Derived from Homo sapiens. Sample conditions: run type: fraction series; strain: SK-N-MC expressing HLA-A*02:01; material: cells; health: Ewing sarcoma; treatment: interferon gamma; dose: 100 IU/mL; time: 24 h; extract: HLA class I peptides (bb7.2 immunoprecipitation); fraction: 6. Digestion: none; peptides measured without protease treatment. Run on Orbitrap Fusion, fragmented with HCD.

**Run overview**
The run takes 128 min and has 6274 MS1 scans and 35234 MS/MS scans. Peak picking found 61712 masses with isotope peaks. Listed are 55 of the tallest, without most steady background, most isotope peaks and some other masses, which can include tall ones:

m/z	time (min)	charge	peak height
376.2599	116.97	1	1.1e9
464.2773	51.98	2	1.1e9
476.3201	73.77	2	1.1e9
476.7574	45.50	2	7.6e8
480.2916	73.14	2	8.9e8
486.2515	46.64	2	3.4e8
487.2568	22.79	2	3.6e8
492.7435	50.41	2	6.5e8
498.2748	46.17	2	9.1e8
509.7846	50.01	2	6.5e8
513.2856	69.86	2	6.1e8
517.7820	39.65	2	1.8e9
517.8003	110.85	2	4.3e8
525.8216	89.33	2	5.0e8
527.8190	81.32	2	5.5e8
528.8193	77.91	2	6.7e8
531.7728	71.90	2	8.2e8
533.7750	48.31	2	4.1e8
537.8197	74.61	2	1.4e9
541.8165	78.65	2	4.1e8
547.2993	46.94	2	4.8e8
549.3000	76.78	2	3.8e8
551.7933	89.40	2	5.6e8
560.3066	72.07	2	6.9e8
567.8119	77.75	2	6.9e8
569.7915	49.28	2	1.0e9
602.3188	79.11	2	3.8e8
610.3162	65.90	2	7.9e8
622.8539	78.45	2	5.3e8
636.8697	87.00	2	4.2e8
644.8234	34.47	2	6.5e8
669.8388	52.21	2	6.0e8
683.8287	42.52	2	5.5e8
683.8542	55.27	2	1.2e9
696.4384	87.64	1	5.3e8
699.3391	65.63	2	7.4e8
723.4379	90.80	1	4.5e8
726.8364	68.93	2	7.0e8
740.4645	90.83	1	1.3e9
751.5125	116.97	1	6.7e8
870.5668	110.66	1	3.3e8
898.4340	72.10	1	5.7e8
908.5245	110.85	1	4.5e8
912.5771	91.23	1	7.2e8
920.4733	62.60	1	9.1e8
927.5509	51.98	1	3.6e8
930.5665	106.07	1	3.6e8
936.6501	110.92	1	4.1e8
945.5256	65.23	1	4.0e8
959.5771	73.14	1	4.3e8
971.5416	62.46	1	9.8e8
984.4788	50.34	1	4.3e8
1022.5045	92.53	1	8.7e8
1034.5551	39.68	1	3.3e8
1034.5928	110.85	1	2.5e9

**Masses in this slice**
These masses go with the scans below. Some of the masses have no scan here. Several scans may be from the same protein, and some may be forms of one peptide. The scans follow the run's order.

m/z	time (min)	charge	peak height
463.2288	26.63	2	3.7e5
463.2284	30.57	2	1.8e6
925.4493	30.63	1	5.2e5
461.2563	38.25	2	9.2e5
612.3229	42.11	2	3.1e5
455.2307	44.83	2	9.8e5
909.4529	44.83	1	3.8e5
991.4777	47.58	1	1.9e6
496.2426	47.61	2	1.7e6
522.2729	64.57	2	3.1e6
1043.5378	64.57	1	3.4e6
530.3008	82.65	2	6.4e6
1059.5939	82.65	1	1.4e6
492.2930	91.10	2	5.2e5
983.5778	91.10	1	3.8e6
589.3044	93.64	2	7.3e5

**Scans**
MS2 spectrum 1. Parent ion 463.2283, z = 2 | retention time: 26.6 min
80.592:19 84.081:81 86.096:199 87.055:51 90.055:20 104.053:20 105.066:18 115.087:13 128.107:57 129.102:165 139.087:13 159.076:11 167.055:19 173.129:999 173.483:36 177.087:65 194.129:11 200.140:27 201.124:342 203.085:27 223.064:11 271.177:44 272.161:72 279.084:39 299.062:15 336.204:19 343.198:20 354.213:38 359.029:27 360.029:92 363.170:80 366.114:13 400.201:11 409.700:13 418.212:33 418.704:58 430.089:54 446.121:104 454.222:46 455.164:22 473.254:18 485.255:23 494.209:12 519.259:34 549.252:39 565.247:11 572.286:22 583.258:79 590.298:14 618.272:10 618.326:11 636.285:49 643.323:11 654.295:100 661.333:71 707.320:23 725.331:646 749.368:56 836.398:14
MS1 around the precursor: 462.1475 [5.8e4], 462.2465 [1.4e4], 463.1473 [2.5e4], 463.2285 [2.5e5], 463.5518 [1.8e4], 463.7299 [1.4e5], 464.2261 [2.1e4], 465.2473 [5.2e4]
Fragment ions:
ion	m/z
y(1)+	90.055
y(2)+	177.087
y(4)+	455.164
y(5)+	583.258
y(6)+	654.295
y(7)+	725.331
y(7)++	363.170
b(2)+	201.124
b(3)+	272.161
b(4)+	343.198
b(6)+	618.326
b(7)+	749.368
b(8)+	836.398
b(8)++	418.704
y(2)-H2O+	159.076
y(5)-CH4SO+	519.259
y(5)-H2O+	565.247
y(6)-CH4SO+	590.298
y(6)-H2O+	636.285
y(7)-CH4SO+	661.333
y(7)-H2O+	707.320
b(8)-H2O++	409.700
a(2)+	173.129
p-H2O++	454.222
int. AK	200.140
int. AAK	271.177
int. M[Oxidation]M	279.084
int. M[Oxidation]MS	366.114
int. AAKM[Oxidation]	418.212
int. KM[Oxidation]MS	494.209
imm(K-NH3)	84.081
imm(L/I)	86.096
imm(M)	104.053
Match: SIAAKM[Oxidation]MSA (0.90); alternatively SIAAKMM[Oxidation]SA (0.10)
From: Interferon alpha-inducible protein 27, mitochondrial (IFI27, P40305) (or a close relative)

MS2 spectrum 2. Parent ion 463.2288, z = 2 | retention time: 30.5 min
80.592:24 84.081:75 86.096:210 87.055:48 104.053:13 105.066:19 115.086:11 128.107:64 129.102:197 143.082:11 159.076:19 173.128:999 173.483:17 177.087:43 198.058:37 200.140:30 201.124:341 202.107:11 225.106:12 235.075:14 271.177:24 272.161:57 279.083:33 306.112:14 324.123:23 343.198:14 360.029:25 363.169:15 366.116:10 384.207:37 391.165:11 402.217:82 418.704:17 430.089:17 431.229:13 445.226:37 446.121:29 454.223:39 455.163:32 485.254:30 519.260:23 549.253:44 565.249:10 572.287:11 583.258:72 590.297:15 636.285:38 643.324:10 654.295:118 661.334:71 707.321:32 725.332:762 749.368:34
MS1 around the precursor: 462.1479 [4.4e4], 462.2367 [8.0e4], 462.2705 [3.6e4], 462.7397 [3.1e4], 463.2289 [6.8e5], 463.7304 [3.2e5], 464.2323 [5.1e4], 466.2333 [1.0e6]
The same precursor as scan 1, but 4 min later. A modification may sit on another residue here, which would move the fragments between the two sites. Recurring here: scan 1's b(7)+, b(8)++, y(2)+, y(4)+, y(5)+, y(6)+, y(7)+ and y(7)++.
Fragment ions:
ion	m/z
y(2)+	177.087
y(3)+	324.123
y(4)+	455.163
y(5)+	583.258
y(6)+	654.295
y(7)+	725.332
y(7)++	363.169
b(2)+	201.124
b(3)+	272.161
b(4)+	343.198
b(7)+	749.368
b(8)++	418.704
y(2)-H2O+	159.076
y(3)-H2O+	306.112
y(4)-CH4SO+	391.165
y(5)-CH4SO+	519.260
y(5)-H2O+	565.249
y(6)-CH4SO+	590.297
y(6)-H2O+	636.285
y(7)-CH4SO+	661.334
y(7)-H2O+	707.321
a(2)+	173.128
p-CH4SO++	431.229
p-H2O++	454.223
int. AA-CO	115.086
int. AA	143.082
int. AK	200.140
int. M[Oxidation]S	235.075
int. AAK	271.177
int. MM[Oxidation]	279.083
int. MM[Oxidation]S	366.116
int. AAKM	402.217
imm(K-NH3)	84.081
imm(L/I)	86.096
imm(M)	104.053
Match: SIAAKMM[Oxidation]SA (0.98)
From: Interferon alpha-inducible protein 27, mitochondrial (IFI27, P40305) (or a close relative)

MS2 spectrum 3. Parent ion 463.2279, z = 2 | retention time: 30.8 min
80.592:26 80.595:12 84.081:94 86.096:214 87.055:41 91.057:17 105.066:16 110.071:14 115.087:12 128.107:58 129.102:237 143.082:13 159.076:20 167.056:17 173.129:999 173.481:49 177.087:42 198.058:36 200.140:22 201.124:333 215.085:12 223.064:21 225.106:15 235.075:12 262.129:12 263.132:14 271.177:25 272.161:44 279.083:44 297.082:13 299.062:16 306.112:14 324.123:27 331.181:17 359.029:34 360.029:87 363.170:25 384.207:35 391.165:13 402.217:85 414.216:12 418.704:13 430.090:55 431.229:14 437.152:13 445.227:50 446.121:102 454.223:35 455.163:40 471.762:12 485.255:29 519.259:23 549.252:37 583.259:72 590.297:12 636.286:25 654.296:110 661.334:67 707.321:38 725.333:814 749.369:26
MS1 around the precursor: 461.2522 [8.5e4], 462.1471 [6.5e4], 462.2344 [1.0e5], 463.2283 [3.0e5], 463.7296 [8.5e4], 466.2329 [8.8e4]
Same precursor as scan 1, but 4 min later. A modification may sit on another residue here, which would move the fragments between the two sites. Recurring here: scan 1's b(7)+, b(8)++, y(2)+, y(4)+, y(5)+, y(6)+, y(7)+ and y(7)++.
Fragment ions:
ion	m/z
y(2)+	177.087
y(3)+	324.123
y(4)+	455.163
y(5)+	583.259
y(6)+	654.296
y(7)+	725.333
y(7)++	363.170
b(2)+	201.124
b(3)+	272.161
b(7)+	749.369
b(8)++	418.704
y(2)-H2O+	159.076
y(3)-H2O+	306.112
y(4)-CH4SO+	391.165
y(4)-H2O+	437.152
y(5)-CH4SO+	519.259
y(6)-CH4SO+	590.297
y(6)-H2O+	636.286
y(7)-CH4SO+	661.334
y(7)-H2O+	707.321
a(2)+	173.129
p-CH4SO++	431.229
p-H2O++	454.223
int. AA-CO	115.087
int. AA	143.082
int. AK	200.140
int. M[Oxidation]S	235.075
int. AAK	271.177
int. MM[Oxidation]	279.083
int. AKM	331.181
int. AAKM	402.217
imm(K-NH3)	84.081
imm(L/I)	86.096
Match: SIAAKMM[Oxidation]SA (0.95)
From: Interferon alpha-inducible protein 27, mitochondrial (IFI27, P40305) (or a close relative)

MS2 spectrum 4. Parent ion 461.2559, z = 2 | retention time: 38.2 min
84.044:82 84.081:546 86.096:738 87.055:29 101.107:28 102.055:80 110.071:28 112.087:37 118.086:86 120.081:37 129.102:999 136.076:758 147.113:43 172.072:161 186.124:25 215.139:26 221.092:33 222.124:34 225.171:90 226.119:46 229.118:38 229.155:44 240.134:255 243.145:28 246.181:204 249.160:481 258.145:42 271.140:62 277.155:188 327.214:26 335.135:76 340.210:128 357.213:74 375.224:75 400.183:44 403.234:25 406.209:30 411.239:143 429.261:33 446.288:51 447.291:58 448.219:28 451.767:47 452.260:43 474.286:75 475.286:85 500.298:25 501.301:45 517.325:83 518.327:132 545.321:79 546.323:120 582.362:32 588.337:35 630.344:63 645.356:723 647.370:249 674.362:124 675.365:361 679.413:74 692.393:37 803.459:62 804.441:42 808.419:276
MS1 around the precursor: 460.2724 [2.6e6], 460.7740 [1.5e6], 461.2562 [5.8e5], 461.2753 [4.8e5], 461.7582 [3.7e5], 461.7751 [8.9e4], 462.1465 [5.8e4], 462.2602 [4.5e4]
Fragment ions:
ion	m/z
y(1)+	118.086
y(2)+	246.181
y(3)+	375.224
y(5)+	588.337
y(6)+	645.356
y(7)+	808.419
b(2)+	277.155
b(4)+	448.219
y(2)-NH3+	229.155
y(3)-H2O+	357.213
a(2)+	249.160
int. GN	172.072
int. YG	221.092
int. VE	229.118
int. EK-H2O	240.134
int. EK	258.145
int. GNV	271.140
int. YGN	335.135
int. GNVE	400.183
imm(E-H2O)	84.044
imm(K-NH3)	84.081
imm(L/I)	86.096
imm(N)	87.055
imm(K)	101.107
imm(E)	102.055
imm(Y)	136.076
Match: LYGNVEKV (0.99)
From: Heterogeneous nuclear ribonucleoprotein L (HNRNPL, P14866)

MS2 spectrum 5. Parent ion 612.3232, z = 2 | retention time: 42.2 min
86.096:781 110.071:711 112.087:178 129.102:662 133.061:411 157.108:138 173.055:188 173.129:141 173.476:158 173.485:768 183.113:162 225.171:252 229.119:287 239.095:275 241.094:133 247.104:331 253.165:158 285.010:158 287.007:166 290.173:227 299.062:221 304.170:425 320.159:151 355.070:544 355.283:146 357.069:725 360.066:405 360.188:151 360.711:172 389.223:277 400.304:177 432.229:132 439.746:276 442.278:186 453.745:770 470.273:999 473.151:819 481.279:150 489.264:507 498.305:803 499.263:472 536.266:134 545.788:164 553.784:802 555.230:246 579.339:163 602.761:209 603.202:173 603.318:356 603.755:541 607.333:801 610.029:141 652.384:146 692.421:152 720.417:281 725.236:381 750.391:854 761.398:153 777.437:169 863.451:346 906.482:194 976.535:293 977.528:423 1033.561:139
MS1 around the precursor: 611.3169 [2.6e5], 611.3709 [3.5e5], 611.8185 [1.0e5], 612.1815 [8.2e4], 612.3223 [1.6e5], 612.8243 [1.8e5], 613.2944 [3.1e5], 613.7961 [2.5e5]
Fragment ions:
ion	m/z
b(4)+	470.273
b(5)+	607.333
b(5)++	304.170
b(6)+	720.417
b(6)++	360.711
b(7)+	777.437
b(7)++	389.223
b(8)+	906.482
b(8)++	453.745
b(9)+	977.528
b(9)++	489.264
b(10)++	553.784
y(2)-H2O+	229.119
b(2)-NH3+	253.165
a(4)+	442.278
a(5)+	579.339
a(6)+	692.421
p-H2O++	603.318
imm(L/I)	86.096
imm(H)	110.071
imm(R-NH3)	112.087
Match: RLAEHLGEAEV (0.95)
From: Mannosyl-oligosaccharide glucosidase (MOGS, Q13724)

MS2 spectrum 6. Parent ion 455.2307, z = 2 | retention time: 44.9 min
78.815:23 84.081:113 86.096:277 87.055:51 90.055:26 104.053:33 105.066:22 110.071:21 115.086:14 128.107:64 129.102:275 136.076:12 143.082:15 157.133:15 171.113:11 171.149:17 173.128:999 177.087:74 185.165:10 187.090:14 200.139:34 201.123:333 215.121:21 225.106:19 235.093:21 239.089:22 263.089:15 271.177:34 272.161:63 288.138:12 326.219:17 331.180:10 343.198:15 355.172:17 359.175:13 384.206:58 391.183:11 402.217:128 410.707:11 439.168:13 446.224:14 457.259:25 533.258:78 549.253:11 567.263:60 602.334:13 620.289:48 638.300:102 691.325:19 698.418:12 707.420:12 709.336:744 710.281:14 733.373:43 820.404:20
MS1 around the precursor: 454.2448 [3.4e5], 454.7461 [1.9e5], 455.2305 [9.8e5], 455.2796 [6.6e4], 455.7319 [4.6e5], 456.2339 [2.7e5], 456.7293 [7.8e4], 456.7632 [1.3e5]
Relative to scan 3, the neutral mass is about 15.99 Da lighter. The peaks in common include scan 3's b(2)+, b(3)+ and y(2)+. Shifted by that mass, divided by the ion's charge: that scan's b(7)+ to 733.373, b(8)++ to 410.707, y(4)+ to 439.168, y(5)+ to 567.263, y(6)+ to 638.300.
Fragment ions:
ion	m/z
y(1)+	90.055
y(2)+	177.087
y(4)+	439.168
y(5)+	567.263
y(6)+	638.300
y(7)+	709.336
y(7)++	355.172
b(2)+	201.123
b(3)+	272.161
b(4)+	343.198
b(6)+	602.334
b(7)+	733.373
b(8)+	820.404
b(8)++	410.707
y(5)-H2O+	549.253
y(6)-H2O+	620.289
y(7)-H2O+	691.325
a(2)+	173.128
p-H2O++	446.224
int. AA-CO	115.086
int. AA	143.082
int. AK	200.139
int. MM-CO	235.093
int. MM	263.089
int. AAK	271.177
int. AKM	331.180
int. KMM	391.183
int. AAKM	402.217
imm(K-NH3)	84.081
imm(L/I)	86.096
imm(M)	104.053
Match: SIAAKMMSA (0.99)
From: Interferon alpha-inducible protein 27, mitochondrial (IFI27, P40305) (or a close relative)

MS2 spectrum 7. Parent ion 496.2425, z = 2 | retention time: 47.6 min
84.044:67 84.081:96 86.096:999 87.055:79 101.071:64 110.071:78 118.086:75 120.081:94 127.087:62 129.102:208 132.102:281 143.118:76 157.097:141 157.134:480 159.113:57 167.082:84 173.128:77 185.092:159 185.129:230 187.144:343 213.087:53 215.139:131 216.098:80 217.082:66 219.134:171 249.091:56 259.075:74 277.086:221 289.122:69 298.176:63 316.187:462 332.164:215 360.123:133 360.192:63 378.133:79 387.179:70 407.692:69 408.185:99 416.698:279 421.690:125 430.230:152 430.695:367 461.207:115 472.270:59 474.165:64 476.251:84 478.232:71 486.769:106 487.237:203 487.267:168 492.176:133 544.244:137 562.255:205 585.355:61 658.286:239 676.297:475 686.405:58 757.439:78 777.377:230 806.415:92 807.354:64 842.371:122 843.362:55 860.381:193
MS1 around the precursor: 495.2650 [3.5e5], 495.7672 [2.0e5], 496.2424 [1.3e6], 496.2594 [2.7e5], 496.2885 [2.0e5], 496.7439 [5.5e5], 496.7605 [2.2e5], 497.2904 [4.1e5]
Fragment ions:
ion	m/z
y(1)+	132.102
y(2)+	219.134
y(3)+	316.187
y(4)+	430.230
y(7)+	807.354
b(2)+	185.129
b(3)+	332.164
b(4)+	461.207
b(5)+	562.255
b(6)+	676.297
b(8)+	860.381
y(3)-H2O+	298.176
b(5)-H2O+	544.244
b(6)-H2O+	658.286
b(8)-H2O+	842.371
b(8)-NH3+	843.362
a(2)+	157.134
p-H2O++	487.237
int. PS-CO	157.097
int. PS-H2O	167.082
int. PS	185.092
int. TN	216.098
int. M[Oxidation]E-CO	249.091
int. M[Oxidation]E-H2O	259.075
int. M[Oxidation]E	277.086
int. M[Oxidation]ET-H2O	360.123
int. M[Oxidation]ET	378.133
int. M[Oxidation]ETN	492.176
imm(E-H2O)	84.044
imm(L/I)	86.096
imm(N)	87.055
Match: AIM[Oxidation]ETNPSI (0.99)
From: Rab11 family-interacting protein 3 (RAB11FIP3, O75154)

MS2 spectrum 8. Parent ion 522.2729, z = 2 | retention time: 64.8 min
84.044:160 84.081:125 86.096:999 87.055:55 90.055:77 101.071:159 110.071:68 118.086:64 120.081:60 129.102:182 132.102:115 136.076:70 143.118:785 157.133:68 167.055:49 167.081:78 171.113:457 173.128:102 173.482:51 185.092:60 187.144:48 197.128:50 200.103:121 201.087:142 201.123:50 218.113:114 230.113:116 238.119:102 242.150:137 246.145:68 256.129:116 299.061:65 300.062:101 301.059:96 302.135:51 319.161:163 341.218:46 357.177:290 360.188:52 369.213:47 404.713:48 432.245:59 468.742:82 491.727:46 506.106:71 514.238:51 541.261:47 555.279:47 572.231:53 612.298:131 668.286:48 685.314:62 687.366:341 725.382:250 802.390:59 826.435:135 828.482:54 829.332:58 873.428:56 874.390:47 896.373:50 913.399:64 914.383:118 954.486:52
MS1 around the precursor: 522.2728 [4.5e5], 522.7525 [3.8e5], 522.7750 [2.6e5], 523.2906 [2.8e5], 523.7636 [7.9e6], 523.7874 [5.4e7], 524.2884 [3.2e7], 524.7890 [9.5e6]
Fragment ions:
ion	m/z
y(1)+	90.055
y(2)+	218.113
y(3)+	319.161
y(4)+	432.245
y(7)+	687.366
y(8)+	802.390
y(9)+	873.428
b(2)+	171.113
b(3)+	242.150
b(4)+	357.177
b(6)+	541.261
b(7)+	612.298
b(8)+	725.382
b(9)+	826.435
b(10)+	954.486
y(2)-H2O+	200.103
y(2)-NH3+	201.087
y(3)-NH3+	302.135
a(2)+	143.118
int. PS-H2O	167.081
int. PS	185.092
int. TQ	230.113
int. PSA-H2O	238.119
int. PSA	256.129
int. PSAL	369.213
imm(Q-NH3)	84.044
imm(L/I)	86.096
imm(Q)	101.071
Match: GLADPSALTQA (0.99)
From: ATPase WRNIP1 (WRNIP1, Q96S55)

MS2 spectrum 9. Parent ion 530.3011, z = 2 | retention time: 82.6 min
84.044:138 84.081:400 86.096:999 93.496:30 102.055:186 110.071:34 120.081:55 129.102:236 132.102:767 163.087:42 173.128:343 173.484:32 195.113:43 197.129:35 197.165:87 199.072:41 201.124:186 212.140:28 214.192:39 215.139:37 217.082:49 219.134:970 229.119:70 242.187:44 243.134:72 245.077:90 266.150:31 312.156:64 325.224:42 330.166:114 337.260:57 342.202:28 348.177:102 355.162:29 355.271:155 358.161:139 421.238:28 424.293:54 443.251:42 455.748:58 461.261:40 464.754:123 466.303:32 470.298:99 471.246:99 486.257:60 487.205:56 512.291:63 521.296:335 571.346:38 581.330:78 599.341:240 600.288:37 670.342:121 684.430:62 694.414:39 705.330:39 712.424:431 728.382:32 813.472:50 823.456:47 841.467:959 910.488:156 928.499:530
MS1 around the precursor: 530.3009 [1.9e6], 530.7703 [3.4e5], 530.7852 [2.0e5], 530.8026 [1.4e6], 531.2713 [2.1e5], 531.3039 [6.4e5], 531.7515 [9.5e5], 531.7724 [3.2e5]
Fragment ions:
ion	m/z
y(1)+	132.102
y(2)+	219.134
y(3)+	348.177
y(4)+	461.261
y(6)+	705.330
b(2)+	242.187
b(3)+	355.271
b(4)+	470.298
b(5)+	599.341
b(6)+	712.424
b(7)+	841.467
b(7)++	421.238
b(8)+	928.499
b(8)++	464.754
y(2)-H2O+	201.124
y(3)-H2O+	330.166
y(4)-H2O+	443.251
b(3)-H2O+	337.260
b(5)-H2O+	581.330
b(6)-H2O+	694.414
b(7)-H2O+	823.456
b(8)-H2O+	910.488
b(8)-H2O++	455.748
a(2)+	214.192
a(5)+	571.346
a(6)+	684.430
a(7)+	813.472
p-H2O++	521.296
int. ES-H2O	199.072
int. EI-CO	215.139
int. ES	217.082
int. LD	229.119
int. EI	243.134
int. DE	245.077
int. LLD	342.202
int. LDE	358.161
int. LLDE	471.246
int. DEIE	487.205
imm(E-H2O)	84.044
imm(K-NH3)	84.081
imm(L/I)	86.096
imm(E)	102.055
Match: KLLDEIESL (0.99)
From: Rab11 family-interacting protein 3 (RAB11FIP3, O75154)

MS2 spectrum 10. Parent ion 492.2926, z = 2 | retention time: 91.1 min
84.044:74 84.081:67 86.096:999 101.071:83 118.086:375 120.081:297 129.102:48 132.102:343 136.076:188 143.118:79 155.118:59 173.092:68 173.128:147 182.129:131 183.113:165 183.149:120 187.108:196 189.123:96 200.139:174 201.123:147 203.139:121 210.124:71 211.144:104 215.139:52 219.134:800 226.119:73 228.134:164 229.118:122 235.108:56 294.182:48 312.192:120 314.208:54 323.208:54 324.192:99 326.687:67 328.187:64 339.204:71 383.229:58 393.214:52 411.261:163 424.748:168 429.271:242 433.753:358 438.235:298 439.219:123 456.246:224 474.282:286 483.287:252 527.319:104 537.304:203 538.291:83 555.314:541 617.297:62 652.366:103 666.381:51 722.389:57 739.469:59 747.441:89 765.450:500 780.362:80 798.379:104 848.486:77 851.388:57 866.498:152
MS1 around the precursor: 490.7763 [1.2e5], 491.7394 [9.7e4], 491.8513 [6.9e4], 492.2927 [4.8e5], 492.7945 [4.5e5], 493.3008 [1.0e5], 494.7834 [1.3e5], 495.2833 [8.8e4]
Fragment ions:
ion	m/z
y(1)+	118.086
y(2)+	219.134
y(4)+	429.271
b(2)+	228.134
b(4)+	456.246
b(5)+	555.314
b(6)+	652.366
b(7)+	765.450
b(8)+	866.498
y(2)-H2O+	201.123
y(3)-H2O+	314.208
y(4)-H2O+	411.261
b(2)-H2O+	210.124
b(3)-H2O+	323.208
b(3)-NH3+	324.192
b(4)-H2O+	438.235
b(4)-NH3+	439.219
b(5)-H2O+	537.304
b(5)-NH3+	538.291
b(7)-H2O+	747.441
b(8)-H2O+	848.486
a(1)+	101.071
a(2)+	200.139
a(5)+	527.319
p-H2O++	483.287
int. PL-CO	183.149
int. PL	211.144
int. LT	215.139
int. LD	229.118
int. PLT-H2O	294.182
int. PLT	312.192
int. VLD	328.187
imm(Q-NH3)	84.044
imm(L/I)	86.096
Match: QVLDVPLTV (0.99)
From: tRNA-dihydrouridine(47) synthase [NAD(P)(+)]-like (DUS3L, Q96G46)

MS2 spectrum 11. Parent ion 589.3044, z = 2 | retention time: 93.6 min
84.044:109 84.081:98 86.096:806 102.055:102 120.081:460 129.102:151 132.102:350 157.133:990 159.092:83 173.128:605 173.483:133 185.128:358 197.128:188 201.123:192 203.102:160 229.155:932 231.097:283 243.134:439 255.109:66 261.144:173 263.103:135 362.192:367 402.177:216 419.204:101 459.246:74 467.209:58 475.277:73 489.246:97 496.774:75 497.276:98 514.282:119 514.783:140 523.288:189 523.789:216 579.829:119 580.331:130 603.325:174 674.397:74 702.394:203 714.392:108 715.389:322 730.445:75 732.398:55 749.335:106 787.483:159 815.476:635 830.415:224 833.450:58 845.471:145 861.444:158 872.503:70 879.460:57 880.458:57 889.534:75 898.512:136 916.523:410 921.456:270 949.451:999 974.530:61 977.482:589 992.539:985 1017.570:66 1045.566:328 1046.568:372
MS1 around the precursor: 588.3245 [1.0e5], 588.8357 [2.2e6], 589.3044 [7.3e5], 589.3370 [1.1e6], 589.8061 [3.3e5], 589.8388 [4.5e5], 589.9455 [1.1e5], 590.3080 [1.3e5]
Fragment ions:
ion	m/z
y(1)+	132.102
y(2)+	229.155
y(6)+	715.389
y(7)+	830.415
y(8)+	977.482
y(8)++	489.246
b(2)+	201.123
b(8)+	949.451
a(2)+	173.128
a(8)+	921.456
imm(L/I)	86.096
imm(F)	120.081
imm(W)	159.092
Match: SLFDSRGWPL (0.99)
From: Zinc finger SWIM domain-containing protein 6 (ZSWIM6, Q9HCJ5)
Probable co-eluting peptide: AIFDRVLTEL (2+), giving b(2)+ 185.128, y(2)+ 261.144, y(3)+ 362.192, y(4)+ 475.277, b(5)+ 603.325, b(6)+ 702.394, y(6)+ 730.445, b(7)+ 815.476, y(7)+ 845.471, b(8)+ 916.523, y(8)+ 992.539, b(9)+ 1045.566

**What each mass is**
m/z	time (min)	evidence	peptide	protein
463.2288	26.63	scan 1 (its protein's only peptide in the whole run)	SIAAKM[Oxidation]MSA (site uncertain)	IFI27 (or a close relative) (rests on one peptide)
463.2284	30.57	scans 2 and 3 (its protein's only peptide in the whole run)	SIAAKMM[Oxidation]SA	IFI27 (or a close relative) (rests on one peptide)
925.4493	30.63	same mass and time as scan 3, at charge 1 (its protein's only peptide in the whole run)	SIAAKMM[Oxidation]SA	IFI27 (or a close relative) (rests on one peptide)
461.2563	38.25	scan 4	LYGNVEKV	HNRNPL
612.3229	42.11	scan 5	RLAEHLGEAEV	MOGS
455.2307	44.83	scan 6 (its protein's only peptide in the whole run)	SIAAKMMSA	IFI27 (or a close relative) (rests on one peptide)
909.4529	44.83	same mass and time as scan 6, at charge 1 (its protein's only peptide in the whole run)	SIAAKMMSA	IFI27 (or a close relative) (rests on one peptide)
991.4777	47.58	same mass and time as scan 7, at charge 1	AIM[Oxidation]ETNPSI	RAB11FIP3
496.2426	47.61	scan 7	AIM[Oxidation]ETNPSI	RAB11FIP3
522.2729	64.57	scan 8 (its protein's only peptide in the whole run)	GLADPSALTQA	WRNIP1 (rests on one peptide)
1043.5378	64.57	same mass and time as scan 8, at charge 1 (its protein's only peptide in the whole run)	GLADPSALTQA	WRNIP1 (rests on one peptide)
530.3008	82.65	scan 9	KLLDEIESL	RAB11FIP3
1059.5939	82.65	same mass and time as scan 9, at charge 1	KLLDEIESL	RAB11FIP3
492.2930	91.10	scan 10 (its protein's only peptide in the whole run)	QVLDVPLTV	DUS3L (rests on one peptide)
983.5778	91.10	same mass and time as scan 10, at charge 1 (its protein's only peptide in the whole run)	QVLDVPLTV	DUS3L (rests on one peptide)
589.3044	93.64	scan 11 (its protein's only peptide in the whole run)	SLFDSRGWPL	ZSWIM6 (rests on one peptide)

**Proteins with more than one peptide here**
- Scans 7 and 9: 2 peptides of Rab11 family-interacting protein 3 (RAB11FIP3, O75154). These scans cover residues 578-586 and 744-752 of its 756 residues.